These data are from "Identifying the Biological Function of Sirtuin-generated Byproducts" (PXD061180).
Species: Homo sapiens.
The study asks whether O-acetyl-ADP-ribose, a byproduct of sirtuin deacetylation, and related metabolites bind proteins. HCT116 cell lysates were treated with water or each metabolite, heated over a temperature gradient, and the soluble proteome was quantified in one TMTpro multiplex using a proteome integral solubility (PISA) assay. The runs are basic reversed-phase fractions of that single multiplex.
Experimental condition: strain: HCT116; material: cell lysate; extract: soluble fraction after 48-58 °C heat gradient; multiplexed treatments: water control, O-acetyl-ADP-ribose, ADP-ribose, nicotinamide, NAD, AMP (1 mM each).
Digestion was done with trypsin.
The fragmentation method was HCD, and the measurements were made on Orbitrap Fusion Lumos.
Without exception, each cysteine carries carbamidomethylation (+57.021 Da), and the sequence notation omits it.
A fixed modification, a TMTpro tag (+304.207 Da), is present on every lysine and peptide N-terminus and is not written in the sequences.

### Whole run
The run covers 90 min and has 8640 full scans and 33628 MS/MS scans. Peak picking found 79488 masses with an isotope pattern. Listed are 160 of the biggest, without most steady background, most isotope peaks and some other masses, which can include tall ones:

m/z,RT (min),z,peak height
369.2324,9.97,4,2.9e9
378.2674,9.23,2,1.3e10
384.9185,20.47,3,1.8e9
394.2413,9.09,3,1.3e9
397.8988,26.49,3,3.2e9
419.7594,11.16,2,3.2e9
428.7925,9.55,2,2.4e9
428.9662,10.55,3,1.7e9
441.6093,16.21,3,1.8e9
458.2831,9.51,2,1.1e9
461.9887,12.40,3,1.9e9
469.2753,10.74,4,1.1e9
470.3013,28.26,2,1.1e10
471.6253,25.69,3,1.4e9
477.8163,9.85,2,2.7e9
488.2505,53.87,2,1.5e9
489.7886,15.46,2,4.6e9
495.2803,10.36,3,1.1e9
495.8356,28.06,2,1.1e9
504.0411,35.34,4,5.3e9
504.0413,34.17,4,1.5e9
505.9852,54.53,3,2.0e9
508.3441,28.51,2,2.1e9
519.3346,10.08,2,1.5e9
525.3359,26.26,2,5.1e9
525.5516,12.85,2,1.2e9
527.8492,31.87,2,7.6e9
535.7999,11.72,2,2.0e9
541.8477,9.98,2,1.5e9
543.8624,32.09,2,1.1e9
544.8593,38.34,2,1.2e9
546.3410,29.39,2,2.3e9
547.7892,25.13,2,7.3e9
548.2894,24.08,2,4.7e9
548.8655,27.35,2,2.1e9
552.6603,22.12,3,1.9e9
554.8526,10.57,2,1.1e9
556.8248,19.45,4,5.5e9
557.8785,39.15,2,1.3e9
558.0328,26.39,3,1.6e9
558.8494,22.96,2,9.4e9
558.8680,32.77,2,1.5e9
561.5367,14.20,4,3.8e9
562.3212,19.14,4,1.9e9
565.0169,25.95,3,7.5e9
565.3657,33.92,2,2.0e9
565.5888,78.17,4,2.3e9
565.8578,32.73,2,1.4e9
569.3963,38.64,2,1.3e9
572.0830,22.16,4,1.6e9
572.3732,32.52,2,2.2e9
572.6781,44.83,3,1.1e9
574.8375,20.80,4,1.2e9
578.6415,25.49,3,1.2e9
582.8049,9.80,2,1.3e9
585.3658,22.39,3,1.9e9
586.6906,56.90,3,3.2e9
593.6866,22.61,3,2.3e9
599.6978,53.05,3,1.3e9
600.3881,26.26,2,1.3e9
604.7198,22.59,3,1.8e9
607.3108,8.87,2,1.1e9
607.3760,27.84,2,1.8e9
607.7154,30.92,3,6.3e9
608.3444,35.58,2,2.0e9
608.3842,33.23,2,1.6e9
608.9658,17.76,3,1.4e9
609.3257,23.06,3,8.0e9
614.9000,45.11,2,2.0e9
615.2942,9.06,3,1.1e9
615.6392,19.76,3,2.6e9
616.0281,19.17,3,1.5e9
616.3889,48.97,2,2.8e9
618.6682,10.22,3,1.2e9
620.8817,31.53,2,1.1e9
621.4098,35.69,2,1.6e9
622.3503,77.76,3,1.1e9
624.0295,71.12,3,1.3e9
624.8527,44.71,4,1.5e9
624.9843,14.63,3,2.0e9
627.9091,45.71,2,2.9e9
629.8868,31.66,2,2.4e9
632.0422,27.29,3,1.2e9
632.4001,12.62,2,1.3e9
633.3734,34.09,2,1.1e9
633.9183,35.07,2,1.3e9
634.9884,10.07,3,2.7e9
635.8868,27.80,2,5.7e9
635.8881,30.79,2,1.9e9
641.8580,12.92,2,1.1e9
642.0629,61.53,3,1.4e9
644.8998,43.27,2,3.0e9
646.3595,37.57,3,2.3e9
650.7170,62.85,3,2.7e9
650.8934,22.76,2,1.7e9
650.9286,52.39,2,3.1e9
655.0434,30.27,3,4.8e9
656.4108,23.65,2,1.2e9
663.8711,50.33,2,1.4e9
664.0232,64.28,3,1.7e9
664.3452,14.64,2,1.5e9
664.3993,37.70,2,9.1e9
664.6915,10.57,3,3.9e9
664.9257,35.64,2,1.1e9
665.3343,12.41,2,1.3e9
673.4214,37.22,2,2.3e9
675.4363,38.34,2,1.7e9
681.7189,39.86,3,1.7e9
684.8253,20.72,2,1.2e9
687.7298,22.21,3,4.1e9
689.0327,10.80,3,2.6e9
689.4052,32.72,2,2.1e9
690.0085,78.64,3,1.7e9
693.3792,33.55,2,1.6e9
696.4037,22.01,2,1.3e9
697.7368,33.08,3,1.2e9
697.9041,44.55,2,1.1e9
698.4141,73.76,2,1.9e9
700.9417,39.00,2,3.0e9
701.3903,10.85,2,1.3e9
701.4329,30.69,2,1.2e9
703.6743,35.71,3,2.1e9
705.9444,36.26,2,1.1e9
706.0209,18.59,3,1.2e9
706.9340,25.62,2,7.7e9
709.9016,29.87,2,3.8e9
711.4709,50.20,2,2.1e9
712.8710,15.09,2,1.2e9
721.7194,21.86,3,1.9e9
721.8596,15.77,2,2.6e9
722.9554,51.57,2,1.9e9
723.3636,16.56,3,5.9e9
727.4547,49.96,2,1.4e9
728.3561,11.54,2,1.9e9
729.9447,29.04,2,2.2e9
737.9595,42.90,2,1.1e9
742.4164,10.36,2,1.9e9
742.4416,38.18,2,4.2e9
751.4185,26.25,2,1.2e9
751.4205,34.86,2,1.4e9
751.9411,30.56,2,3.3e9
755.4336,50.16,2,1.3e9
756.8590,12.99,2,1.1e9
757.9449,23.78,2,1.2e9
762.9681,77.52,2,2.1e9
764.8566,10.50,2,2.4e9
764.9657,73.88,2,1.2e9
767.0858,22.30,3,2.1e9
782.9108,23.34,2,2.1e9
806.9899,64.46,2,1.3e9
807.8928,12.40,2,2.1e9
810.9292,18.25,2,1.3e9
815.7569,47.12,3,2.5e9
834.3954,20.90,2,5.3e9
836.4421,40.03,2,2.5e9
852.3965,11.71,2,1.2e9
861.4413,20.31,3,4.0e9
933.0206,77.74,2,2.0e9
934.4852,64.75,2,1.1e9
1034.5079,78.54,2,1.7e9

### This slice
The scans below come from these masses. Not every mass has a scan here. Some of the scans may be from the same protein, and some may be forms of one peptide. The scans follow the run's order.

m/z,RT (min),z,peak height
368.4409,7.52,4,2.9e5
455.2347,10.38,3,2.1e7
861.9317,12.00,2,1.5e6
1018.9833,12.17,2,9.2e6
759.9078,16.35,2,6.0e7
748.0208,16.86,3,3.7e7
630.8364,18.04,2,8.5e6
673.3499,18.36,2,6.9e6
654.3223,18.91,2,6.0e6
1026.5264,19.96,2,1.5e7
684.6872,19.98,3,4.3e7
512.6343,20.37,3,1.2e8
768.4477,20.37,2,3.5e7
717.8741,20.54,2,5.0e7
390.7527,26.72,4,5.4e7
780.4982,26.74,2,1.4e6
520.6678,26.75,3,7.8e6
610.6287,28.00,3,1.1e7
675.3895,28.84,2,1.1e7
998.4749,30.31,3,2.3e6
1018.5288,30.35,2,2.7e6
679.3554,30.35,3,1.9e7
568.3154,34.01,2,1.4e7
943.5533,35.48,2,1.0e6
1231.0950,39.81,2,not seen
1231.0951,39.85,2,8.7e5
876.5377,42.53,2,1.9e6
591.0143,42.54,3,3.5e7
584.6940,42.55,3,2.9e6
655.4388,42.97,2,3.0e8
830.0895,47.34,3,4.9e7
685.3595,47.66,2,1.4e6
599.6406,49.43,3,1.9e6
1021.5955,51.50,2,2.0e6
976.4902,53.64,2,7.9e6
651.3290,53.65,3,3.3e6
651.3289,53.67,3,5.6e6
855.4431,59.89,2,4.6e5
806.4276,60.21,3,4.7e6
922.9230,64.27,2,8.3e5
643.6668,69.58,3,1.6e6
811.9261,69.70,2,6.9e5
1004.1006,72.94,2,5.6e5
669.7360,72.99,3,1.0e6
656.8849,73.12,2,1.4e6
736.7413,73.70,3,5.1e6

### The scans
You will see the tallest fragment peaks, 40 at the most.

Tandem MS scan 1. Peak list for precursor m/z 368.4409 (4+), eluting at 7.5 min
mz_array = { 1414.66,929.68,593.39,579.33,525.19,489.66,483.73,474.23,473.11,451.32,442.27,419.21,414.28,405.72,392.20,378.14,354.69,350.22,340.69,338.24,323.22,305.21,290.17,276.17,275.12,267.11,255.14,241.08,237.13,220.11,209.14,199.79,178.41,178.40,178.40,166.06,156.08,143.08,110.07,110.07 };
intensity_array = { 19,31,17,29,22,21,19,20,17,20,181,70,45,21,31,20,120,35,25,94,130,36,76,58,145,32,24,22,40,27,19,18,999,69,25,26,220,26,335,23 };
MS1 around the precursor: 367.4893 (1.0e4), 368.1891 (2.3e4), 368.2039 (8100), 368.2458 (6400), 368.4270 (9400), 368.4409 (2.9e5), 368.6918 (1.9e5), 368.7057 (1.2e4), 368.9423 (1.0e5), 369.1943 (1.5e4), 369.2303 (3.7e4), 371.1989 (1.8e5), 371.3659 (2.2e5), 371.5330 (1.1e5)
Fragment matches:
ion	m/z
imm H	110.07
y1	156.08
y2-H2O	275.12
b2^2	290.17
cleaved tag	305.21
int(IVH)	350.22
b3^2	354.69
y3	392.20
a1	414.28
b4^2	419.21
b1	442.27
b5^2	483.73
int(HEEE)	525.19
b2	579.33
Putative peptide: HHEEEIVHH
Assignment confidence: 99%
Lower-ranked matches: none
From: ATPase inhibitor, mitochondrial (ATP5IF1, Q9UII2)

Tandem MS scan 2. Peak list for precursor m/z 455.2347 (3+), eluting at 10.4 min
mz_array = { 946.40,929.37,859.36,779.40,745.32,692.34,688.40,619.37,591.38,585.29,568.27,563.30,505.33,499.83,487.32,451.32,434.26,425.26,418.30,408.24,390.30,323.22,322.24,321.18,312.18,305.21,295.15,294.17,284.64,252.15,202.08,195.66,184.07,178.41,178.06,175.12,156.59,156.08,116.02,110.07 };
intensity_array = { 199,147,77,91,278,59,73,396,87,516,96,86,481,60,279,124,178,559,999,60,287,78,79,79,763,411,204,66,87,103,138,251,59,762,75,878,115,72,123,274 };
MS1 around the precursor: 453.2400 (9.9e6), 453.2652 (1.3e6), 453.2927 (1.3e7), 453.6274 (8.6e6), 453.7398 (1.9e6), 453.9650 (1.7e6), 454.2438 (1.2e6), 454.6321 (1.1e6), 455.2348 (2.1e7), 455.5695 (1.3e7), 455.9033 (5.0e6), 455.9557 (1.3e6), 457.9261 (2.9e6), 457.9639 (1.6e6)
Fragment matches:
ion	m/z
imm H	110.07
y2^2	156.59
y1	175.12
int(SN-H2O)	184.07
int(SN)	202.08
y4-NH3^2	284.64
y2-H2O	294.17
y2-NH3	295.15
cleaved tag	305.21
y2	312.18
a1	390.30
y3-NH3	408.24
b1	418.30
y3	425.26
b2-H2O	487.32
b2	505.33
y4-NH3	568.27
y4	585.29
a3	591.38
b3	619.37
y5	745.32
b4	779.40
y6	859.36
y7-NH3	929.37
y7	946.40
Putative peptide: ISNCCIHR
Assignment confidence: 99%
Lower-ranked matches: none
From: ERBB receptor feedback inhibitor 1 (ERRFI1, Q9UJM3)

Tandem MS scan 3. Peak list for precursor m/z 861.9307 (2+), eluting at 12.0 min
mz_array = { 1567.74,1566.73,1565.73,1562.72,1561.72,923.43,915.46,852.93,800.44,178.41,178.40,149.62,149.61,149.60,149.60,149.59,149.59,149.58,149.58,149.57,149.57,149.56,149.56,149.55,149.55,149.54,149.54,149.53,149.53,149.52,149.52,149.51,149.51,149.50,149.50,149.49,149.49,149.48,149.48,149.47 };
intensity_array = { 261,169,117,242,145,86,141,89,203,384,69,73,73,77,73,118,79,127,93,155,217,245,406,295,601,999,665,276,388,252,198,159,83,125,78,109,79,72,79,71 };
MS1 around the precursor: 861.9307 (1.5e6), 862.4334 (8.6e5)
Fragment matches:
ion	m/z
y10	800.44
prec-H2O^2	852.93
y11	915.46
b6	923.43
Putative peptide: TSEADDAAGAAAAAAR
Assignment confidence: 60%
Lower-ranked matches: anything else (prob. 40%)
From: Junction-mediating and -regulatory protein (JMY, Q8N9B5), if the peptide is right

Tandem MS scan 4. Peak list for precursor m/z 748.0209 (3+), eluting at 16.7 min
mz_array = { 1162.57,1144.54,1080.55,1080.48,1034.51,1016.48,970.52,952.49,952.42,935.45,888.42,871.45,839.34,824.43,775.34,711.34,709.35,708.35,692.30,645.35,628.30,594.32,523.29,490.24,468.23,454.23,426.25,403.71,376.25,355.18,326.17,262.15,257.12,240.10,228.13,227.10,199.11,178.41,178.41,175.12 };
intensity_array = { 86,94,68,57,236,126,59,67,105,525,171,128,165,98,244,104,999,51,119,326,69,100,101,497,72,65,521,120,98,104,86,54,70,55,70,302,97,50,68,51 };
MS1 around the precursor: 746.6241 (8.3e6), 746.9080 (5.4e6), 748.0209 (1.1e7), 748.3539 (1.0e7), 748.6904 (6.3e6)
Fragment matches:
ion	m/z
y1	175.12
int(PE-CO)	199.11
int(PE)	227.10
int(VQ)	228.13
int(QQ)	257.12
int(PEV)	326.17
b1	376.25
int(PEVQ)	454.23
b2	523.29
b3	594.32
b4-CH4SO	645.35
b4	709.35
y7	839.34
b6-CH4SO	871.45
b6	935.45
y8	952.42
b7-CH4SO	970.52
b7	1034.51
y9	1080.48
b8	1162.57
Putative peptide: AM[Oxidation]ADPEVQQIMSDPAM[Dioxidation]R
Assignment confidence: 55%
Lower-ranked matches: AM[Oxidation]ADPEVQQIM[Dioxidation]SDPAMR (prob. 35%); anything else (prob. 10%)
The doubt is over which residue is modified.
From: Stress-induced-phosphoprotein 1 (STIP1, P31948)

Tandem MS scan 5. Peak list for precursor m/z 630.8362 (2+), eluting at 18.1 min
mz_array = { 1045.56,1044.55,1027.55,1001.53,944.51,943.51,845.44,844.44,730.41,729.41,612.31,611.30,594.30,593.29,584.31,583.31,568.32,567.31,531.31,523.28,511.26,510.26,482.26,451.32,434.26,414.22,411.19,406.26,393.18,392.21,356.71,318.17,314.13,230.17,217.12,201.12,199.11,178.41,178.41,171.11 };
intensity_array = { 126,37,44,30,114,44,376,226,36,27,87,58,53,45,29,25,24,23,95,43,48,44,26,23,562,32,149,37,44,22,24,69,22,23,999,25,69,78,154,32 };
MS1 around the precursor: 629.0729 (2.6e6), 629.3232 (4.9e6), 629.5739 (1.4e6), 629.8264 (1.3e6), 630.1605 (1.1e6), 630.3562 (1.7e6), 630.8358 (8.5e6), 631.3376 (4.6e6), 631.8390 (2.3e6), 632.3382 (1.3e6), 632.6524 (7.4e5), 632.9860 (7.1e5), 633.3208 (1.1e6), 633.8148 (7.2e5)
Fragment matches:
ion	m/z
y2-H2O	199.11
int(VT)	201.12
y2	217.12
int(PTD)	314.13
y3	318.17
a1	406.26
int(PPTD)	411.19
b1	434.26
int(PPTDV)	510.26
b2	531.31
int(PPTDVT)	611.30
b4	729.41
b5	844.44
b6	943.51
b7	1044.55
Putative peptide: EPPTDVTPT
Assignment confidence: 99%
Lower-ranked matches: none
From: GMP synthase [glutamine-hydrolyzing] (GMPS, P49915)

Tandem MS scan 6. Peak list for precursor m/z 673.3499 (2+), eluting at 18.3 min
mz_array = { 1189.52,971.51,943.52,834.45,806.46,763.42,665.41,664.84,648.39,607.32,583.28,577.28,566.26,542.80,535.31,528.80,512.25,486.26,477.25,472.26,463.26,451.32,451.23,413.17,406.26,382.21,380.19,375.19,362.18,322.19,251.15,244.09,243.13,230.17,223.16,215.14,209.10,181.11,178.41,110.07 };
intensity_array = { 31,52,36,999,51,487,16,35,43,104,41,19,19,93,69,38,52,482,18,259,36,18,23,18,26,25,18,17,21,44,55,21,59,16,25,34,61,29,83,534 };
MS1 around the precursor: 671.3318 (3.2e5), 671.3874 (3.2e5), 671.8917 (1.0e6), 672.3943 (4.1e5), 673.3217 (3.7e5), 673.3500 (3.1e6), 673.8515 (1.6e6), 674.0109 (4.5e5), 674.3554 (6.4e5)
Fragment matches:
ion	m/z
imm H	110.07
int(AH-CO)	181.11
int(AH)	209.10
int(EL-CO)	215.14
int(HL-CO)	223.16
int(EL)	243.13
y2-H2O	244.09
int(HL)	251.15
int(AHL)	322.19
int(HLE-H2O)	362.18
y3	375.19
int(HLE)	380.19
b1	406.26
int(AHLE)	451.23
b6-H2O^2	477.25
b6^2	486.26
y4	512.25
b2	535.31
b7^2	542.80
y5-NH3	566.26
y5	583.28
b8^2	607.32
b3	648.39
prec-NH3^2	664.84
b4	763.42
a5	806.46
b5	834.45
a6	943.52
b6	971.51
Putative peptide: TELDAHLEN
Assignment confidence: 99%
Lower-ranked matches: none
From: Endophilin-B1 (SH3GLB1, Q9Y371)

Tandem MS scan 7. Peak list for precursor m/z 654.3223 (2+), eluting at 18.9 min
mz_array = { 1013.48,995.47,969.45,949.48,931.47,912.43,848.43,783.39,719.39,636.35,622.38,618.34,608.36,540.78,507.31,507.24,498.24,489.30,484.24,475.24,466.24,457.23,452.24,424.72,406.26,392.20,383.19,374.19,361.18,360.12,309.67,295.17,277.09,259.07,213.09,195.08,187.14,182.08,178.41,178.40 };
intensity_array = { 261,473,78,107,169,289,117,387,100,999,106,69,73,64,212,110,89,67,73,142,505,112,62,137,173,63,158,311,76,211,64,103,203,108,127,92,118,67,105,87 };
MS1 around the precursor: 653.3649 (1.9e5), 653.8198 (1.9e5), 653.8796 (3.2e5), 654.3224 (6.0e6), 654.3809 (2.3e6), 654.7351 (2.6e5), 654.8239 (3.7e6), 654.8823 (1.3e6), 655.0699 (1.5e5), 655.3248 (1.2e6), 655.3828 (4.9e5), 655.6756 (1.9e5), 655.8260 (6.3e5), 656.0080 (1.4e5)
Fragment matches:
ion	m/z
y1	182.08
int(EM[Oxidation]-H2O)	259.07
int(EM[Oxidation])	277.09
y2	295.17
b1	406.26
b2-H2O	489.30
y4-H2O	507.24
b2	507.31
a3	608.36
b3-H2O	618.34
b3	636.35
b4-CH4SO	719.39
b4	783.39
b5-CH4SO	848.43
b5	912.43
b6-CH4SO	949.48
b6-H2O	995.47
b6	1013.48
Putative peptide: TTEM[Oxidation]ETIY
Assignment confidence: 99%
Lower-ranked matches: none
From: RuvB-like 2 (RUVBL2, Q9Y230)

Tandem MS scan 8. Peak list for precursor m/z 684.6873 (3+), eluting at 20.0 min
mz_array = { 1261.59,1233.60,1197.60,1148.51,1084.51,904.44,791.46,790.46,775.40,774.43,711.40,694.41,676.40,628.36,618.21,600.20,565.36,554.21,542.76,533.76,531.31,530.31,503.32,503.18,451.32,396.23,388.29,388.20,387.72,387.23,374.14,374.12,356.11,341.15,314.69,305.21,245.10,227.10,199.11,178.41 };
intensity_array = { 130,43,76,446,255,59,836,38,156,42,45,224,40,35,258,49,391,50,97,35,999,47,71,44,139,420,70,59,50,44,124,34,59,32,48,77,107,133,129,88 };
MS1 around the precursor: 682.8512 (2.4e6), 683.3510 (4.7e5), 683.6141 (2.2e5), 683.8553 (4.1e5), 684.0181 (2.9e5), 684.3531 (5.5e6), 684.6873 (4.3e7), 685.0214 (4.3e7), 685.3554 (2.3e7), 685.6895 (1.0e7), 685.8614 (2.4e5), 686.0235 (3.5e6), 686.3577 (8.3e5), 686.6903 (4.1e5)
Fragment matches:
ion	m/z
int(EP-CO)	199.11
int(EP)	227.10
int(PM[Oxidation])	245.10
cleaved tag	305.21
int(PEN)	341.15
int(EED-H2O)	356.11
int(EED)	374.12
int(EPM[Oxidation])	374.14
y4-H2O^2	387.23
y4-NH3^2	387.72
y4^2	396.23
y1	451.32
int(EPM[Oxidation]E)	503.18
a2	503.32
b2	531.31
y2	565.36
int(PM[Oxidation]EED)	618.21
b3	628.36
y3-H2O	676.40
y3	694.41
b4-CH4SO	711.40
y4-NH3	774.43
b4	775.40
y4	791.46
b5	904.44
b7-CH4SO	1084.51
b7	1148.51
b8-CH4SO	1197.60
a8	1233.60
b8	1261.59
Putative peptide: PEPM[Oxidation]EEDLPENK
Assignment confidence: 99%
Lower-ranked matches: none
From: Stress-induced-phosphoprotein 1 (STIP1, P31948)

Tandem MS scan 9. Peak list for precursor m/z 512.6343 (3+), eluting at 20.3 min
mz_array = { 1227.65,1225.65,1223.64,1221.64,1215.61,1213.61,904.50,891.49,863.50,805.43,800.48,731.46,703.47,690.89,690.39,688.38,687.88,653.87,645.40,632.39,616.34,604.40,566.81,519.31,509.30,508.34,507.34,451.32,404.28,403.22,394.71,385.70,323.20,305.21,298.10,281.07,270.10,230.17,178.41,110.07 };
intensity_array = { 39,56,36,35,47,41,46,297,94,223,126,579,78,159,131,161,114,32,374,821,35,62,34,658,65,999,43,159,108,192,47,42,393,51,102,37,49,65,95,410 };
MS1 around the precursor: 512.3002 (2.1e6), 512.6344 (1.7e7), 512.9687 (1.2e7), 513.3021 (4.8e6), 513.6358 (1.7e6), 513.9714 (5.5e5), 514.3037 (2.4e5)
Fragment matches:
ion	m/z
imm H	110.07
int(CH-CO)	270.10
int(CH)	298.10
cleaved tag	305.21
y3^2	323.20
y4-NH3^2	394.71
y4^2	403.22
b1	404.28
y1	451.32
y2	508.34
y6^2	509.30
b2	519.31
y7^2	566.81
a3	604.40
b3	632.39
y3	645.40
a4	703.47
b4	731.46
y4	805.43
a5	863.50
b5	891.49
y5	904.50
Putative peptide: VDLVCHGK
Assignment confidence: 99%
Lower-ranked matches: none
From: Ethanolamine-phosphate cytidylyltransferase (PCYT2, Q99447)

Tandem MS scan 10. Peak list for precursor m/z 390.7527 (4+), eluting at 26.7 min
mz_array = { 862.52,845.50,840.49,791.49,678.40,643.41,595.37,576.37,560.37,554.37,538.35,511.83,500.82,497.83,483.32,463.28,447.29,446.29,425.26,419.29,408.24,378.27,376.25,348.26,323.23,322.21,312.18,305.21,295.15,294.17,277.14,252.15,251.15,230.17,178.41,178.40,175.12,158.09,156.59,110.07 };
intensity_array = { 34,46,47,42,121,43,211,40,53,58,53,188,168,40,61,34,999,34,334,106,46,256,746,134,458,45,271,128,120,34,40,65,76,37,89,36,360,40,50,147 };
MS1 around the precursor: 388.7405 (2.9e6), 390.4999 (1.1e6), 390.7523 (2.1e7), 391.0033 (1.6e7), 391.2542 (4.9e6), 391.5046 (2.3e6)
Fragment matches:
ion	m/z
imm H	110.07
y2^2	156.59
y1-NH3	158.09
y1	175.12
y2-H2O	294.17
y2-NH3	295.15
cleaved tag	305.21
y2	312.18
y3-NH3	408.24
y3	425.26
b4^2	511.83
y4	538.35
Putative peptide: GKEVIIHR
Assignment confidence: 99%
Lower-ranked matches: none
From: Selenoprotein N (SELENON, Q9NZV5)

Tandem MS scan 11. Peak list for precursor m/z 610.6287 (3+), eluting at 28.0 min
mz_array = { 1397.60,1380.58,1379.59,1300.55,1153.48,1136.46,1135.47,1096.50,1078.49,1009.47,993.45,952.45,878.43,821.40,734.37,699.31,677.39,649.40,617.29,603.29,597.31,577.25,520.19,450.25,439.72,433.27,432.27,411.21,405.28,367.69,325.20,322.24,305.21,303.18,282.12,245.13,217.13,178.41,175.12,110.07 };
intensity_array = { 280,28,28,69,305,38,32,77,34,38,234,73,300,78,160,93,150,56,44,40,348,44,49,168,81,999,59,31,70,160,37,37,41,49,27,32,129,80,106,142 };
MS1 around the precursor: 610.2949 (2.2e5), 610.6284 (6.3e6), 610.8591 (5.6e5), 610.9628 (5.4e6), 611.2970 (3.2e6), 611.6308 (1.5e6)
Fragment matches:
ion	m/z
imm H	110.07
y1	175.12
int(PF-CO)	217.13
int(PF)	245.13
int(GSH)	282.12
y2	303.18
cleaved tag	305.21
y5^2	367.69
a1	405.28
y6^2	411.21
b1	433.27
y7^2	439.72
y3	450.25
int(PFCD)	520.19
y9^2	577.25
y4	597.31
b8^2	617.29
a3	649.40
b3	677.39
y11^2	699.31
y5	734.37
y6	821.40
y7	878.43
b5	952.45
y8	993.45
b6	1009.47
b7-H2O	1078.49
b7	1096.50
y9-H2O	1135.47
y9-NH3	1136.46
y9	1153.48
y10	1300.55
y11-H2O	1379.59
y11-NH3	1380.58
y11	1397.60
Putative peptide: QPFCDGSHFFQR
Assignment confidence: 99%
Lower-ranked matches: none
From: CDGSH iron-sulfur domain-containing protein 3, mitochondrial (CISD3, P0C7P0)

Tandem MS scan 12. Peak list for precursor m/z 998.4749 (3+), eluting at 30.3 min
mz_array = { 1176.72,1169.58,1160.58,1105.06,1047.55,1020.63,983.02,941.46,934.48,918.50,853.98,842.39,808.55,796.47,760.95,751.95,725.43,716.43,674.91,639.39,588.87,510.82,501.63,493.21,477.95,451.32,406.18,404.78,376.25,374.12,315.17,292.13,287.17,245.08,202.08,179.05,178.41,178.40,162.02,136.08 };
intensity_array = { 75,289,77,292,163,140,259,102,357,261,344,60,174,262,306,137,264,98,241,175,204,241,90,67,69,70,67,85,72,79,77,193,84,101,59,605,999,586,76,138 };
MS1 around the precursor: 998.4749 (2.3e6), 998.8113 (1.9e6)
Fragment matches:
ion	m/z
imm Y	136.08
y1	179.05
int(SGG)	202.08
int(DE)	245.08
y2	292.13
int(ATAA)	315.17
int(DEE)	374.12
b1	376.25
b2^2	404.78
y4	406.18
y5	493.21
b4^2	510.82
b6^2	588.87
b7^2	639.39
b8^2	674.91
b9-H2O^2	716.43
b9^2	725.43
b10-H2O^2	751.95
b10^2	760.95
b11^2	796.47
b2	808.55
b12^2	853.98
b13^2	918.50
b14^2	983.02
b4	1020.63
b15^2	1047.55
b16^2	1105.06
b17-H2O^2	1160.58
b17^2	1169.58
b6	1176.72
Putative peptide: AKPDGVTATAADEEEDEYSGGLC
Assignment confidence: 99%
Lower-ranked matches: none
From: Gamma-soluble NSF attachment protein (NAPG, Q99747)

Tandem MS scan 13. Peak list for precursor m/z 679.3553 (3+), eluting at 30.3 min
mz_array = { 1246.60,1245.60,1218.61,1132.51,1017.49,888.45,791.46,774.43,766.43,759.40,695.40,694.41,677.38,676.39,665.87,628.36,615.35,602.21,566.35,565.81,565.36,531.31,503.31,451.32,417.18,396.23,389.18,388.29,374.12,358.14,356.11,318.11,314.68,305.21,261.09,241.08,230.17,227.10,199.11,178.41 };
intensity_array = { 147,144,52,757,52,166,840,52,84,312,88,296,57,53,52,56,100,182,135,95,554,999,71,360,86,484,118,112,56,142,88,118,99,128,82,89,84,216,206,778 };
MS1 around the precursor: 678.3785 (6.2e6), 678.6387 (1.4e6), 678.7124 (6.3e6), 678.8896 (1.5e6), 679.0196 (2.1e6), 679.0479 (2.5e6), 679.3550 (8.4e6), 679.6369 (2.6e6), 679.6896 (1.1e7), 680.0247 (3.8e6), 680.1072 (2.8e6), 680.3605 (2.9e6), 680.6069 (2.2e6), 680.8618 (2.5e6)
Compared with scan 8, the neutral mass is about 16.00 Da lighter. Shared peaks include scan 8's b2, b3, y1, y2, y3, y4 and y4^2. Shifted by that mass: scan 8's b4 to 759.40, b5 to 888.45, b7 to 1132.51, b8 to 1245.60.
Fragment matches:
ion	m/z
int(EP-CO)	199.11
int(EP)	227.10
cleaved tag	305.21
int(EED-H2O)	356.11
int(EPM)	358.14
int(EED)	374.12
y4^2	396.23
y1	451.32
a2	503.31
b2	531.31
y2	565.36
int(PMEED)	602.21
b3	628.36
y3-H2O	676.39
y3-NH3	677.38
y3	694.41
b4	759.40
y4-NH3	774.43
y4	791.46
b5	888.45
b6	1017.49
b7	1132.51
b8	1245.60
b8 13C	1246.60
Putative peptide: PEPMEEDLPENK
Assignment confidence: 99%
Lower-ranked matches: none
From: Stress-induced-phosphoprotein 1 (STIP1, P31948)

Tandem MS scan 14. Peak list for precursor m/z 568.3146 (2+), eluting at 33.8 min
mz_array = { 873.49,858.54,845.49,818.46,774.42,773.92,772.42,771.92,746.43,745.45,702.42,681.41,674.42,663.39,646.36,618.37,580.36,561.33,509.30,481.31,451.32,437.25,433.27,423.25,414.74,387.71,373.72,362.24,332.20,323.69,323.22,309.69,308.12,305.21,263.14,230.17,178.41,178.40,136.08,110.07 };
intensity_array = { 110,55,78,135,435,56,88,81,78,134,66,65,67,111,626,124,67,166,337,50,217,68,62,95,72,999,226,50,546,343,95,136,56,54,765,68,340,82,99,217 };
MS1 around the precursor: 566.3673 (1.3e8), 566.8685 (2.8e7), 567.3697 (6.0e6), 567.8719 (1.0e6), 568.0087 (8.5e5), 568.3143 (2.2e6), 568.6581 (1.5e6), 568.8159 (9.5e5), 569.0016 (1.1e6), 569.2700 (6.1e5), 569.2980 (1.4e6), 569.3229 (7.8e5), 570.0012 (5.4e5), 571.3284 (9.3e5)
Fragment matches:
ion	m/z
imm H	110.07
y2	263.14
cleaved tag	305.21
b1	362.24
b4^2	387.71
b5^2	437.25
a2	481.31
b2	509.30
a3	618.37
b3	646.36
a4	746.43
b4	774.42
a5	845.49
b5	873.49
Putative peptide: GFHQVPF
Assignment confidence: 90%
Lower-ranked matches: none
From: Glutamine--tRNA ligase (QARS1, P47897)

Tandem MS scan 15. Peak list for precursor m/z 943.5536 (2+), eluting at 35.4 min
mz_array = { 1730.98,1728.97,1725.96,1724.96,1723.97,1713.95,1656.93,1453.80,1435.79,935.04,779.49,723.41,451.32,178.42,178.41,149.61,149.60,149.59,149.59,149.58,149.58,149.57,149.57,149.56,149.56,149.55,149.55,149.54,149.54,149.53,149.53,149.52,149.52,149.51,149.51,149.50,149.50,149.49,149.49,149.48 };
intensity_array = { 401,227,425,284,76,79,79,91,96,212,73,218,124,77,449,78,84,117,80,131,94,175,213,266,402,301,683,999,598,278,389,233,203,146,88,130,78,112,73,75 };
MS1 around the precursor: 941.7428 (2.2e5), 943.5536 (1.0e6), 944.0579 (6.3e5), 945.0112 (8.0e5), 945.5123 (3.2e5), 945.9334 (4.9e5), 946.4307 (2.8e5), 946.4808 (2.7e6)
Fragment matches:
ion	m/z
y1	451.32
b3	723.41
y4	779.49
prec-NH3^2	935.04
b10	1435.79
Putative peptide: RFDEAALSIQK
Assignment confidence: 90%
Lower-ranked matches: none
From: Gamma-soluble NSF attachment protein (NAPG, Q99747)

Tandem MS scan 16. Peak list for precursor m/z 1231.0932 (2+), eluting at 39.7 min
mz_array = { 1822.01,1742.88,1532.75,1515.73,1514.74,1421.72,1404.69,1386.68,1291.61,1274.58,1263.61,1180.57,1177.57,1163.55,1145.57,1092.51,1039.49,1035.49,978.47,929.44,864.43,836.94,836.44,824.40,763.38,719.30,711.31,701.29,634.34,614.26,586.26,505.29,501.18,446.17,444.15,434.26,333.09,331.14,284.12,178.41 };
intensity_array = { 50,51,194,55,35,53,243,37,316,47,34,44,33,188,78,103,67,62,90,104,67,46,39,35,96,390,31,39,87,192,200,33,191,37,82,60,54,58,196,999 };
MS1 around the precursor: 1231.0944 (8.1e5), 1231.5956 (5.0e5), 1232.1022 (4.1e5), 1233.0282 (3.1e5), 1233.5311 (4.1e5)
Fragment matches:
ion	m/z
int(PAD)	284.12
int(CGI)	331.14
int(DCG)	333.09
b1	434.26
int(PADC)	444.15
int(DCGI)	446.17
int(PADCG)	501.18
b2	505.29
int(PADCGI)	614.26
b3	634.34
y7-H2O	701.29
y7	719.30
b4	763.38
b5	864.43
y9	929.44
b6	978.47
b7	1035.49
y10-H2O	1039.49
b8	1092.51
b9	1163.55
a10	1263.61
b10-NH3	1274.58
b10	1291.61
b11-H2O	1386.68
b11	1404.69
b12-H2O	1514.74
b12-NH3	1515.73
b12	1532.75
b14	1742.88
Putative peptide: EAEETNGGAQIQPLPADCGIS
Assignment confidence: 99%
Lower-ranked matches: none
From: ERBB receptor feedback inhibitor 1 (ERRFI1, Q9UJM3)

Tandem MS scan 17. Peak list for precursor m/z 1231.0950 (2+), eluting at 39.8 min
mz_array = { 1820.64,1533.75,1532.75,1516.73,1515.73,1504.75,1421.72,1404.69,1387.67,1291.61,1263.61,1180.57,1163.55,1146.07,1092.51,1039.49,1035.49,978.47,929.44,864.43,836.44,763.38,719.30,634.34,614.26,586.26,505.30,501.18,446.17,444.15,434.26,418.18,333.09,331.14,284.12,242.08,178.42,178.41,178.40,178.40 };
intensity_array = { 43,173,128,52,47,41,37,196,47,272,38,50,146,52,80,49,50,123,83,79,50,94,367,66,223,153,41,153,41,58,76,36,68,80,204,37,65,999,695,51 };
The same precursor as scan 16 and at about the same time. Shared peaks include scan 16's b7, b8, b9, b10, b11, b12, y7 and y9.
Fragment matches:
ion	m/z
int(PAD)	284.12
int(CGI)	331.14
int(DCG)	333.09
y4-H2O	418.18
b1	434.26
int(PADC)	444.15
int(DCGI)	446.17
int(PADCG)	501.18
b2	505.30
int(PADCGI)	614.26
b3	634.34
y7	719.30
b4	763.38
b5	864.43
y9	929.44
b6	978.47
b7	1035.49
y10-H2O	1039.49
b8	1092.51
b9	1163.55
a10	1263.61
b10	1291.61
b11-NH3	1387.67
b11	1404.69
a12	1504.75
b12-NH3	1515.73
b12-NH3 13C	1516.73
b12	1532.75
b12 13C	1533.75
Putative peptide: EAEETNGGAQIQPLPADCGIS
Assignment confidence: 99%
Lower-ranked matches: none
From: ERBB receptor feedback inhibitor 1 (ERRFI1, Q9UJM3)

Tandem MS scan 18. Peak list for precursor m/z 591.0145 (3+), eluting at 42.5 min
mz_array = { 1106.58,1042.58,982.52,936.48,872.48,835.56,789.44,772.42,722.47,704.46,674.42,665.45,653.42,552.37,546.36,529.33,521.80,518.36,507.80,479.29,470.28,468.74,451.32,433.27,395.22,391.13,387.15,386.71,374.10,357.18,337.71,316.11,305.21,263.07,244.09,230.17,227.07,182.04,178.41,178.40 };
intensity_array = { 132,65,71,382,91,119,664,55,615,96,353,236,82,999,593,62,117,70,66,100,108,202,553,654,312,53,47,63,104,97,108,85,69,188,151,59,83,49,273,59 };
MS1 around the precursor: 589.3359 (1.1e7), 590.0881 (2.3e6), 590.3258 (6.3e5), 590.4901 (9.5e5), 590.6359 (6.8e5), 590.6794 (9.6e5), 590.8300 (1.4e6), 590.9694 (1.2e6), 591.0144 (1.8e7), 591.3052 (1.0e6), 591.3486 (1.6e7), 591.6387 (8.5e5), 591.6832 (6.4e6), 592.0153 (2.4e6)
Fragment matches:
ion	m/z
int(QD)	244.09
int(DM[Oxidation])	263.07
cleaved tag	305.21
int(IQD)	357.18
int(QDM[Oxidation])	391.13
b1	433.27
y1	451.32
a2	518.36
b2-NH3	529.33
b2	546.36
y2	552.37
y3	665.45
b3	674.42
y4-H2O	704.46
y4	722.47
b4-NH3	772.42
b4	789.44
y5	835.56
b5-CH4SO	872.48
b5	936.48
b7-CH4SO	1042.58
b7	1106.58
Putative peptide: QIQDM[Oxidation]LGLTK
Assignment confidence: 99%
Lower-ranked matches: none
From: Protein transport protein Sec23B (SEC23B, Q15437)

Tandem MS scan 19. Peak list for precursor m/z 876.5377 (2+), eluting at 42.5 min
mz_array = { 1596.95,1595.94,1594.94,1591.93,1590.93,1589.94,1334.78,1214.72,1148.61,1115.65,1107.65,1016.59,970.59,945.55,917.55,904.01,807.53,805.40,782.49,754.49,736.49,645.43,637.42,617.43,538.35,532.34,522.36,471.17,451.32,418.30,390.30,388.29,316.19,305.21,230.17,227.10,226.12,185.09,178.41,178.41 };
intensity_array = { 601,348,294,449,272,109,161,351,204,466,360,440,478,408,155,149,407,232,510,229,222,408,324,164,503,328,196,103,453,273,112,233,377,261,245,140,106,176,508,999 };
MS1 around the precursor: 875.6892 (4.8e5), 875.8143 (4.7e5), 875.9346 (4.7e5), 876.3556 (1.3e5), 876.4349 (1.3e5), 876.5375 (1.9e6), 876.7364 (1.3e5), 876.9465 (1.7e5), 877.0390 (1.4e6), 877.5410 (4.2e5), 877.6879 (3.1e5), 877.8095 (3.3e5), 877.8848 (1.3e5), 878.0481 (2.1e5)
Fragment matches:
ion	m/z
cleaved tag	305.21
a1	390.30
b1	418.30
y1	451.32
b2	532.34
y2	538.35
a3	617.43
y3	637.42
b3	645.43
y4	736.49
a4	754.49
b4	782.49
y5	807.53
a5	917.55
b5	945.55
y6	970.59
b6	1016.59
y7	1107.65
b7	1115.65
b8	1214.72
y9	1334.78
Putative peptide: LNLHYAVVSK
Assignment confidence: 99%
Lower-ranked matches: none
From: Glutamine--tRNA ligase (QARS1, P47897)

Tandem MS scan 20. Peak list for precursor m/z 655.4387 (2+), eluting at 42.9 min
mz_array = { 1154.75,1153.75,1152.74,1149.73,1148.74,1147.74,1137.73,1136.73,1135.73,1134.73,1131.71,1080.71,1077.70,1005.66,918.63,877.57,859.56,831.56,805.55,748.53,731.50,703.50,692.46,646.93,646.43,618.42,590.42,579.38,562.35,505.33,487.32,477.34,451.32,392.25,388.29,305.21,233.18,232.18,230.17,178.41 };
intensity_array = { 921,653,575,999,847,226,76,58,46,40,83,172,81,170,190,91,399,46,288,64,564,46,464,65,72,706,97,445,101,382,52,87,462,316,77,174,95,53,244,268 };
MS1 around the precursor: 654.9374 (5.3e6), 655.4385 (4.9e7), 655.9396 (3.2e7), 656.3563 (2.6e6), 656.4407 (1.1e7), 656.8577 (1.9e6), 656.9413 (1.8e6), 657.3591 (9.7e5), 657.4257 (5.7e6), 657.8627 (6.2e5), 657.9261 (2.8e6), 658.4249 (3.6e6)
Fragment matches:
ion	m/z
cleaved tag	305.21
b1	392.25
y1	451.32
a2	477.34
b2-H2O	487.32
b2	505.33
b3	562.35
y3-NH3	618.42
prec-H2O^2	646.43
prec-NH3^2	646.93
y4-NH3	731.50
y4	748.53
y5	805.55
a6	831.56
b6	859.56
y6	918.63
Putative peptide: SLGLAIK
Assignment confidence: 30%
Lower-ranked matches: anything else (prob. 70%)
From: Probable G-protein coupled receptor 179 (GPR179, Q6PRD1), if the peptide is right

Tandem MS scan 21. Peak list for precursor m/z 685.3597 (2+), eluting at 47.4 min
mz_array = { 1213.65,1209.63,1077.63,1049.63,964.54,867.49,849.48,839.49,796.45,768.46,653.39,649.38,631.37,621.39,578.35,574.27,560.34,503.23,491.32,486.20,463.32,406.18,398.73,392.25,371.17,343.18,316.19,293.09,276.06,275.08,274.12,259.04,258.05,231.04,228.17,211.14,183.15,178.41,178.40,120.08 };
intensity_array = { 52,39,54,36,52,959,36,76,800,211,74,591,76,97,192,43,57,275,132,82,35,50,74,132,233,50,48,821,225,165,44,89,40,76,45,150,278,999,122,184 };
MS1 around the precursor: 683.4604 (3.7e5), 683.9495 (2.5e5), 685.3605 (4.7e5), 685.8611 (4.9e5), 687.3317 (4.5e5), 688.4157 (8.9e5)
Fragment matches:
ion	m/z
imm F	120.08
int(PI-CO)	183.15
int(PI)	211.14
int(IC)	274.12
y2-H2O	275.08
y2-NH3	276.06
y2	293.09
int(PIC)	371.17
b1	392.25
y3	406.18
a2	463.32
y4-NH3	486.20
b2	491.32
y4	503.23
b3-H2O	560.34
y5	574.27
b3	578.35
a4	621.39
b4-H2O	631.37
b4	649.38
a5	768.46
b5	796.45
a6	839.49
b6-H2O	849.48
b6	867.49
b7	964.54
a8	1049.63
b8	1077.63
Putative peptide: SVSAFAPICN
Assignment confidence: 99%
Lower-ranked matches: none
From: S-formylglutathione hydrolase (ESD, P10768)

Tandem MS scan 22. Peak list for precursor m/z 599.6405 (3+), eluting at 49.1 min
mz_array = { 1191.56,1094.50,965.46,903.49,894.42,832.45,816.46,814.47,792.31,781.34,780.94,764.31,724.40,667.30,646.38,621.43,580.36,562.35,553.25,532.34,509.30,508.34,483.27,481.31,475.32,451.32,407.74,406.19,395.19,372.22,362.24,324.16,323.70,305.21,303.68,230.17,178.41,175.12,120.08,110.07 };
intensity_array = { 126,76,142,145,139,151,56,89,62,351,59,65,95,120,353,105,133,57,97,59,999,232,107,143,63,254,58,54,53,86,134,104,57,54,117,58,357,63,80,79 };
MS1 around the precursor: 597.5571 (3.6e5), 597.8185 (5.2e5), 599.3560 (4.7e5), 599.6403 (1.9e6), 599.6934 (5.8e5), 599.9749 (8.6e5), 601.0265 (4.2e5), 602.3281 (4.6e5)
Fragment matches:
ion	m/z
imm F	120.08
y1	175.12
cleaved tag	305.21
int(PPE)	324.16
b1	362.24
int(PPEA)	395.19
y3	406.19
a2	481.31
b2	509.30
y4	553.25
y5	667.30
y6-NH3	764.31
y6	781.34
b5	832.45
y7	894.42
b6	903.49
y8	965.46
y9	1094.50
y10	1191.56
Putative peptide: GFPPEAINNFCAR
Assignment confidence: 99%
Lower-ranked matches: none
From: Glutamine--tRNA ligase (QARS1, P47897)

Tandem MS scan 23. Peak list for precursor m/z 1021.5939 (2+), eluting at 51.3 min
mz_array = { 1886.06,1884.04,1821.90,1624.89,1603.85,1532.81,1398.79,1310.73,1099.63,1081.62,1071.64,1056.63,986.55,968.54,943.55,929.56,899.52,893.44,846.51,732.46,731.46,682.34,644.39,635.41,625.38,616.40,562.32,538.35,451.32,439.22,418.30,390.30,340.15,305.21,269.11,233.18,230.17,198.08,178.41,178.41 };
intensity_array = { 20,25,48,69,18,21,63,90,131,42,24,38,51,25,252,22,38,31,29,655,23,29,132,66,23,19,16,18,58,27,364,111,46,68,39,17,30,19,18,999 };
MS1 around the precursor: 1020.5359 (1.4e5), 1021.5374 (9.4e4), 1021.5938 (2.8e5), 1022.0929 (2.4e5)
Fragment matches:
ion	m/z
cleaved tag	305.21
a1	390.30
b1	418.30
y1	451.32
y2	538.35
a3	616.40
y3	635.41
b3	644.39
y4	732.46
y5	846.51
b6	899.52
y6	943.55
b7-H2O	968.54
b7	986.55
y7	1056.63
a8	1071.64
b8-H2O	1081.62
b8	1099.63
b10	1310.73
y11	1398.79
y13	1624.89
Putative peptide: LPEPSASLPNPPSK
Assignment confidence: 99%
Lower-ranked matches: none
From: Ribonuclease H2 subunit B (RNASEH2B, Q5TBB1)

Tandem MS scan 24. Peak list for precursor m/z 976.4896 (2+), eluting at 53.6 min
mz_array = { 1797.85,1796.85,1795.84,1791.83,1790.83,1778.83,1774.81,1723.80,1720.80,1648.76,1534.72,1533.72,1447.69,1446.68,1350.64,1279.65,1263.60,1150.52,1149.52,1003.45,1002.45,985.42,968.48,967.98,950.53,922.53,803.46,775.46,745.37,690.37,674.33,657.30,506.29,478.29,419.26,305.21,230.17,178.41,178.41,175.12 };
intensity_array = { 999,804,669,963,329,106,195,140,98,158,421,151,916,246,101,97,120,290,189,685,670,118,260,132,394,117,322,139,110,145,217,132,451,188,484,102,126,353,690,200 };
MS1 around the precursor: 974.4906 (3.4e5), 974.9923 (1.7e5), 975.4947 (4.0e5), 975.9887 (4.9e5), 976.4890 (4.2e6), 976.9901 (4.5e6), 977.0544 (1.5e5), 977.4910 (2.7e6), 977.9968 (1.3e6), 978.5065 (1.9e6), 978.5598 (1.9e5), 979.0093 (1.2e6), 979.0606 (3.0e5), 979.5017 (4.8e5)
Fragment matches:
ion	m/z
y1	175.12
cleaved tag	305.21
b1	419.26
a2	478.29
b2	506.29
y5-NH3	657.30
y5	674.33
b4	690.37
y6	745.37
a5	775.46
b5	803.46
a6	922.53
b6	950.53
prec-NH3^2	967.98
prec-NH3^2 13C	968.48
y8-NH3	985.42
y8	1002.45
y8 13C	1003.45
y9	1149.52
y12	1446.68
y13	1533.72
Putative peptide: NSPSLFPCAPLCER
Assignment confidence: 99%
Lower-ranked matches: none
From: ERBB receptor feedback inhibitor 1 (ERRFI1, Q9UJM3)

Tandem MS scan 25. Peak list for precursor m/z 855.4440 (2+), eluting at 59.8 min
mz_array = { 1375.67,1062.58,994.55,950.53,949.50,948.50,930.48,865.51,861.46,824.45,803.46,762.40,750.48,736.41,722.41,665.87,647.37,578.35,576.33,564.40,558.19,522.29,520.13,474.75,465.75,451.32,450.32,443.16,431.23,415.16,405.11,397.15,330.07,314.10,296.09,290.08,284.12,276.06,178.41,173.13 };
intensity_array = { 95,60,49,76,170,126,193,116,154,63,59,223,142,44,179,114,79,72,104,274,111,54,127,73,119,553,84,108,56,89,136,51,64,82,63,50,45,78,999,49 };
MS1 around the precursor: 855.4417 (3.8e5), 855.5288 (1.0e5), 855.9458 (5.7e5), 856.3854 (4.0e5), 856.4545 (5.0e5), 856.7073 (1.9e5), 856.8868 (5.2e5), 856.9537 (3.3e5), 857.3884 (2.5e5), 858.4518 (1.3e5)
Fragment matches:
ion	m/z
b3	576.33
b4	647.37
b5	762.40
b6	861.46
b7-H2O	930.48
b7	948.50
Putative peptide: DGVADVSIEDSVIS
Assignment confidence: 55%
Lower-ranked matches: anything else (prob. 45%)
From: Superoxide dismutase [Cu-Zn] (SOD1, P00441), if the peptide is right

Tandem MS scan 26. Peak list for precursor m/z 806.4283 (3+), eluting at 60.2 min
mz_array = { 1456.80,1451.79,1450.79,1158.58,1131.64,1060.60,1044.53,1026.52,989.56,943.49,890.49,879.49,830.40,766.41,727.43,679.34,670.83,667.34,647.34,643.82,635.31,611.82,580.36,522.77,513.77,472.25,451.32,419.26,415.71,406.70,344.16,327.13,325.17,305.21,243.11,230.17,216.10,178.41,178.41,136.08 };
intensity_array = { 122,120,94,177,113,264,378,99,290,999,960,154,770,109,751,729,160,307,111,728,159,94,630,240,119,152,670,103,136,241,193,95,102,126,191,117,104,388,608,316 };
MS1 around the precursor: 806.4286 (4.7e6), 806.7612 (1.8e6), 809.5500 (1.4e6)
Fragment matches:
ion	m/z
imm Y	136.08
int(TN)	216.10
int(NQ)	243.11
cleaved tag	305.21
int(TNQ)	344.16
b1	419.26
y1	451.32
y2	580.36
b3	667.34
y3	727.43
b4-CH4SO	766.41
b4	830.40
b5-CH4SO	879.49
y4	890.49
b5	943.49
y5	989.56
b6-H2O	1026.52
b6	1044.53
y6	1060.60
y7	1131.64
b7	1158.58
Putative peptide: NM[Oxidation]TYITNQAAVYFEK
Assignment confidence: 99%
Lower-ranked matches: none
From: Stress-induced-phosphoprotein 1 (STIP1, P31948)

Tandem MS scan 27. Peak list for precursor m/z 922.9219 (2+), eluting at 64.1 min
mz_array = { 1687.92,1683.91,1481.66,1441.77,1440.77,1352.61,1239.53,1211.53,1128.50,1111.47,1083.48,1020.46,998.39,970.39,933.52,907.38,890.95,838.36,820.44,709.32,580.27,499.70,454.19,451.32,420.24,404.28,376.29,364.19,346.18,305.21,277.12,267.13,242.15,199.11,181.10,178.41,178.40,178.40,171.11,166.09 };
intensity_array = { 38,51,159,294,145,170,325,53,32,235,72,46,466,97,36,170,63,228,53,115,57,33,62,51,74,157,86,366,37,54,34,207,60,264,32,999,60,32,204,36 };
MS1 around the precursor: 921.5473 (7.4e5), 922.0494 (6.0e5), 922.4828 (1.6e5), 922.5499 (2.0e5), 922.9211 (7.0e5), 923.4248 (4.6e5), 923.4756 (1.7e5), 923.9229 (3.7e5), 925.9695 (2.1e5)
Fragment matches:
ion	m/z
y1	166.09
int(PT-CO)	171.11
int(PT-H2O)	181.10
int(PT)	199.11
int(IQ)	242.15
y2	267.13
cleaved tag	305.21
y3-H2O	346.18
y3	364.19
b1	420.24
b2	580.27
b3	709.32
b4	838.36
a5	970.39
b5	998.39
a6	1083.48
b6	1111.47
a7	1211.53
b7	1239.53
b8	1352.61
b9	1481.66
Putative peptide: DCEECIQLEPTF
Assignment confidence: 99%
Lower-ranked matches: none
From: Stress-induced-phosphoprotein 1 (STIP1, P31948)

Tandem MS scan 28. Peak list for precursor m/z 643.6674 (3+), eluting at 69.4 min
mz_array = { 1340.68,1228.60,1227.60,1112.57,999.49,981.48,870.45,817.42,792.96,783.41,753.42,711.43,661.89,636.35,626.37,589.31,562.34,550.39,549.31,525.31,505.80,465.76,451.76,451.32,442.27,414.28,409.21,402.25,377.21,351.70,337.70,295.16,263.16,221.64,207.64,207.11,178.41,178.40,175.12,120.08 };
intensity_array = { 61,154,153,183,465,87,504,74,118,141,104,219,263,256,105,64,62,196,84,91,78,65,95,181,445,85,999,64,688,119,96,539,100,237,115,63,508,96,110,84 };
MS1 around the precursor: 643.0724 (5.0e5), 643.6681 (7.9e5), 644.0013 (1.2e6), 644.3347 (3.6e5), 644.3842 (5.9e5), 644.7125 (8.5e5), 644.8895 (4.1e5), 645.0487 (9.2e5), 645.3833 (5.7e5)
Fragment matches:
ion	m/z
imm F	120.08
y1	175.12
b1^2	221.64
b2^2	295.16
b3^2	351.70
y3	402.25
b4^2	409.21
a1	414.28
b1	442.27
b5^2	465.76
b2-CH4SO	525.31
y4	549.31
b2	589.31
y5	636.35
b4-CH4SO	753.42
y6	783.41
b4	817.42
y7	870.45
y8-H2O	981.48
y8	999.49
y9	1112.57
y10	1227.60
y10 13C	1228.60
y11	1340.68
Putative peptide: HM[Oxidation]LDIESFSFLNR
Assignment confidence: 99%
Lower-ranked matches: none
From: RuvB-like 2 (RUVBL2, Q9Y230)

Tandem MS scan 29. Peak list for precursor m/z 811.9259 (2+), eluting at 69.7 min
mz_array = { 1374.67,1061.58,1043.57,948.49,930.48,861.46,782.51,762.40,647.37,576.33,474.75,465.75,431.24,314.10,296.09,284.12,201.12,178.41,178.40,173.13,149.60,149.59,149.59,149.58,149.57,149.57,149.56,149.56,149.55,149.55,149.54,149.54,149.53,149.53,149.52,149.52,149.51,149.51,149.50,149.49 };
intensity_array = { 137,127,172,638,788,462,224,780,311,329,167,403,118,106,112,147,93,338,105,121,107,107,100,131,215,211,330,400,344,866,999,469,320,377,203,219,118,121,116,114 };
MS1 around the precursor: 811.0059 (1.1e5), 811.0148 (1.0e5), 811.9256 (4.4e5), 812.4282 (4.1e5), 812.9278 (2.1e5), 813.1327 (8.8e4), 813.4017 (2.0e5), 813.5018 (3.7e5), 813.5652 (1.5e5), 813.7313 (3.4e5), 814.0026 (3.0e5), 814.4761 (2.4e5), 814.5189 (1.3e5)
Fragment matches:
ion	m/z
b3	576.33
b4	647.37
b5	762.40
b6	861.46
b7-H2O	930.48
b7	948.49
b8-H2O	1043.57
b8	1061.58
b11-H2O	1374.67
Putative peptide: DGVADVSIEDSVI
Assignment confidence: 99%
Lower-ranked matches: none
From: Superoxide dismutase [Cu-Zn] (SOD1, P00441)

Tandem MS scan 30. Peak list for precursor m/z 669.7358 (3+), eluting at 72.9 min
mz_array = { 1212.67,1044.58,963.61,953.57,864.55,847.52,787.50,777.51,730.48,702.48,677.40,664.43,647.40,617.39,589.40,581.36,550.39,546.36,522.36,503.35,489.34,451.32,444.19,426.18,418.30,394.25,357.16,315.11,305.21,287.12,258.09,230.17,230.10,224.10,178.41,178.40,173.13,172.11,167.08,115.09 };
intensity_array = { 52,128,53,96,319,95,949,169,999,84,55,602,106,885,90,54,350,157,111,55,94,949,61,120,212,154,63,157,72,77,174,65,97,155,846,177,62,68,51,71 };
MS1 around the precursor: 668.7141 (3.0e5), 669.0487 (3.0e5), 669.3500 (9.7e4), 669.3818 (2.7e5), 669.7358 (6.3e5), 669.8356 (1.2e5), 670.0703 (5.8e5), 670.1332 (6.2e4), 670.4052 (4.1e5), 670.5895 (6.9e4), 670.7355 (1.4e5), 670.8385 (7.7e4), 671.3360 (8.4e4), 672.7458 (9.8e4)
Fragment matches:
ion	m/z
int(PC-CO)	230.10
int(PC)	258.09
cleaved tag	305.21
int(GPC)	315.11
int(PCV)	357.16
b1	418.30
int(PCVS)	444.19
y1	451.32
b2	489.34
b3	546.36
y2	550.39
a4	589.40
b4	617.39
y3-NH3	647.40
y3	664.43
a5	702.48
b5	730.48
y4	777.51
b6	787.50
y5-NH3	847.52
y5	864.55
y6	963.61
b8	1044.58
b10-H2O	1212.67
Putative peptide: IAGAIGPCVSLNVK
Assignment confidence: 99%
Lower-ranked matches: none
From: Protein transport protein Sec23B (SEC23B, Q15437)

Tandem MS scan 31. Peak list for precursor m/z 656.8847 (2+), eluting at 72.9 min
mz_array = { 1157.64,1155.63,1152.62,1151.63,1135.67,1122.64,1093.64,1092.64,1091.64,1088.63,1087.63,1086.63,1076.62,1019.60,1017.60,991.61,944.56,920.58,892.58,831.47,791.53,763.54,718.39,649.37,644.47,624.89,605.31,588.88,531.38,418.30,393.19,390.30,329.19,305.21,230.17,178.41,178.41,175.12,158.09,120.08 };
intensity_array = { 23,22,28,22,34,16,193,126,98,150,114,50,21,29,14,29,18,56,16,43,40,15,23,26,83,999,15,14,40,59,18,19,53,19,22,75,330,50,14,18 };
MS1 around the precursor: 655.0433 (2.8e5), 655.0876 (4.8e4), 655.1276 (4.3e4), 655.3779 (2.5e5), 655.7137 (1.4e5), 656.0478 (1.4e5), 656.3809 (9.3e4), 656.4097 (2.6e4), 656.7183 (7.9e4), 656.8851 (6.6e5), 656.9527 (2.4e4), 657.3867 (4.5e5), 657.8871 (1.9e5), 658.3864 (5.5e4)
Fragment matches:
ion	m/z
imm F	120.08
y1-NH3	158.09
y1	175.12
cleaved tag	305.21
y3-CH4SO	329.19
a1	390.30
y3	393.19
b1	418.30
b2	531.38
y5-CH4SO	605.31
prec-CH4SO^2	624.89
b3	644.47
y6-CH4SO	718.39
a4	763.54
b4	791.53
y7-CH4SO	831.47
a5	892.58
b5	920.58
b6	991.61
Putative peptide: LLLFEAM[Oxidation]R
Assignment confidence: 90%
Lower-ranked matches: none
From: Glutamine--tRNA ligase (QARS1, P47897)

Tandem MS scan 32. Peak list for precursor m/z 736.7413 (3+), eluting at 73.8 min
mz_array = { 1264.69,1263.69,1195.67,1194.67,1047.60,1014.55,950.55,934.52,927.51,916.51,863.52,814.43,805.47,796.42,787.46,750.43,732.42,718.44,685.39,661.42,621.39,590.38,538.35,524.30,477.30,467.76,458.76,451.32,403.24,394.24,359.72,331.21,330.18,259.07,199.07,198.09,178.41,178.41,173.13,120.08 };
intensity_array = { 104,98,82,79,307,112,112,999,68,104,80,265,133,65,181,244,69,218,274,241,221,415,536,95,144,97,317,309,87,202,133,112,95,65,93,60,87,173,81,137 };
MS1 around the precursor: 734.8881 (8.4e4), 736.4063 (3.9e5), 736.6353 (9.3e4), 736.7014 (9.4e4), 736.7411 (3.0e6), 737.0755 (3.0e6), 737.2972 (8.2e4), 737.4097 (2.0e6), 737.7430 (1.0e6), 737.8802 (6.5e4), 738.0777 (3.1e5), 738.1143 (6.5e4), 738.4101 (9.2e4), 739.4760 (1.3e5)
Fragment matches:
ion	m/z
imm F	120.08
y1	451.32
b2	477.30
y2	538.35
b3	590.38
y3-CH4SO	621.39
b4	661.42
y3	685.39
b5	718.44
y4-CH4SO	750.43
b6-H2O	787.46
y4-H2O	796.42
b6	805.47
y4	814.43
y5-CH4SO	863.52
b7-H2O	916.51
y5	927.51
b7	934.52
y6-CH4SO	950.55
y6	1014.55
b8	1047.60
b9	1194.67
b9 13C	1195.67
b10-H2O	1263.69
b10-H2O 13C	1264.69
Putative peptide: TAIAGSEIFSLEM[Oxidation]SK
Assignment confidence: 99%
Lower-ranked matches: none
From: RuvB-like 2 (RUVBL2, Q9Y230)

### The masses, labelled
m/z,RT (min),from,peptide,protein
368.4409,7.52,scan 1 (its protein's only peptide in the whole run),HHEEEIVHH,ATP5IF1 (rests on one peptide)
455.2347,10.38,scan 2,ISNCCIHR,ERRFI1
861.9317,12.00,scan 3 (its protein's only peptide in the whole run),TSEADDAAGAAAAAAR (uncertain),"JMY, if the peptide is right (rests on one peptide)"
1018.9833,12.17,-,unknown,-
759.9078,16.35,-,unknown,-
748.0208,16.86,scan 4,AM[Oxidation]ADPEVQQIMSDPAM[Dioxidation]R (site uncertain),STIP1
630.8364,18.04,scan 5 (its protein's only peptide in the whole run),EPPTDVTPT,GMPS (rests on one peptide)
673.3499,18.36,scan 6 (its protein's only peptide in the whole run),TELDAHLEN,SH3GLB1 (rests on one peptide)
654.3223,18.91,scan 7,TTEM[Oxidation]ETIY,RUVBL2
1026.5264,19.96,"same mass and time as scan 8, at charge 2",PEPM[Oxidation]EEDLPENK,STIP1
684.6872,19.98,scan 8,PEPM[Oxidation]EEDLPENK,STIP1
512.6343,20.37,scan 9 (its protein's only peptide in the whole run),VDLVCHGK,PCYT2 (rests on one peptide)
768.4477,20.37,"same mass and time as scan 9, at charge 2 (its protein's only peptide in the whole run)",VDLVCHGK,PCYT2 (rests on one peptide)
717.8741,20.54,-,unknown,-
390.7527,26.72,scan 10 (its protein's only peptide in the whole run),GKEVIIHR,SELENON (rests on one peptide)
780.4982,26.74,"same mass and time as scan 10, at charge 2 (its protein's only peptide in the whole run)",GKEVIIHR,SELENON (rests on one peptide)
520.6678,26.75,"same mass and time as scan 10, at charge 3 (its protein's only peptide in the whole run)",GKEVIIHR,SELENON (rests on one peptide)
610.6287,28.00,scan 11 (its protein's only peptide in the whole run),QPFCDGSHFFQR,CISD3 (rests on one peptide)
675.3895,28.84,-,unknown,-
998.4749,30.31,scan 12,AKPDGVTATAADEEEDEYSGGLC,NAPG
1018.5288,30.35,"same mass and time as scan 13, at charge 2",PEPMEEDLPENK,STIP1
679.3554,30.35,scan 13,PEPMEEDLPENK,STIP1
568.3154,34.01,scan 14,GFHQVPF,QARS1
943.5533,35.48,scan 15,RFDEAALSIQK,NAPG
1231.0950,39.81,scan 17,EAEETNGGAQIQPLPADCGIS,ERRFI1
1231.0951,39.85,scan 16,EAEETNGGAQIQPLPADCGIS,ERRFI1
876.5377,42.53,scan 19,LNLHYAVVSK,QARS1
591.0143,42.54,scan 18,QIQDM[Oxidation]LGLTK,SEC23B
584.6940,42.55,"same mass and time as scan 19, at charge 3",LNLHYAVVSK,QARS1
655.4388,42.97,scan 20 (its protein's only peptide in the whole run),SLGLAIK (only a guess),"GPR179, if the peptide is right (rests on one peptide)"
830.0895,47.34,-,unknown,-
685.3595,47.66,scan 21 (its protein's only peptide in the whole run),SVSAFAPICN,ESD (rests on one peptide)
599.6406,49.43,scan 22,GFPPEAINNFCAR,QARS1
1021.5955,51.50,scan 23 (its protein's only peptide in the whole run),LPEPSASLPNPPSK,RNASEH2B (rests on one peptide)
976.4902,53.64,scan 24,NSPSLFPCAPLCER,ERRFI1
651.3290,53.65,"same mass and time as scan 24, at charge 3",NSPSLFPCAPLCER,ERRFI1
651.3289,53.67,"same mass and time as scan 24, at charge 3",NSPSLFPCAPLCER,ERRFI1
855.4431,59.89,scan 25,DGVADVSIEDSVIS (uncertain),"SOD1, if the peptide is right"
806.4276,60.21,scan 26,NM[Oxidation]TYITNQAAVYFEK,STIP1
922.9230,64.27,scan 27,DCEECIQLEPTF,STIP1
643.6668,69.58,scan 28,HM[Oxidation]LDIESFSFLNR,RUVBL2
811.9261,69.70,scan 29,DGVADVSIEDSVI,SOD1
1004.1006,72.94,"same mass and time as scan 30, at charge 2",IAGAIGPCVSLNVK,SEC23B
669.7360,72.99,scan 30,IAGAIGPCVSLNVK,SEC23B
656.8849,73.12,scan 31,LLLFEAM[Oxidation]R,QARS1
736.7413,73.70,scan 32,TAIAGSEIFSLEM[Oxidation]SK,RUVBL2

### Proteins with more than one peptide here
- Scans 2, 16, 17 and 24: 3 peptides of ERBB receptor feedback inhibitor 1 (ERRFI1, Q9UJM3). These scans cover residues 135-148, 264-271 and 413-433 of its 462 residues.
- Scans 4, 8, 13, 26 and 27: 4 peptides of Stress-induced-phosphoprotein 1 (STIP1, P31948). These scans cover residues 211-222, 258-272, 416-427 and 489-505 of its 543 residues.
- Scans 7, 28 and 32: 3 peptides of RuvB-like 2 (RUVBL2, Q9Y230). These scans cover residues 101-115, 165-172 and 302-314 of its 463 residues.
- Scans 12 and 15: 2 peptides of Gamma-soluble NSF attachment protein (NAPG, Q99747). These scans cover residues 169-179 and 290-312 of its 312 residues.
- Scans 14, 19, 22 and 31: 4 peptides of Glutamine--tRNA ligase (QARS1, P47897). These scans cover residues 384-391, 487-496, 526-538 and 602-608 of its 775 residues.
- Scans 18 and 30: 2 peptides of Protein transport protein Sec23B (SEC23B, Q15437). These scans cover residues 199-208 and 418-431 of its 767 residues.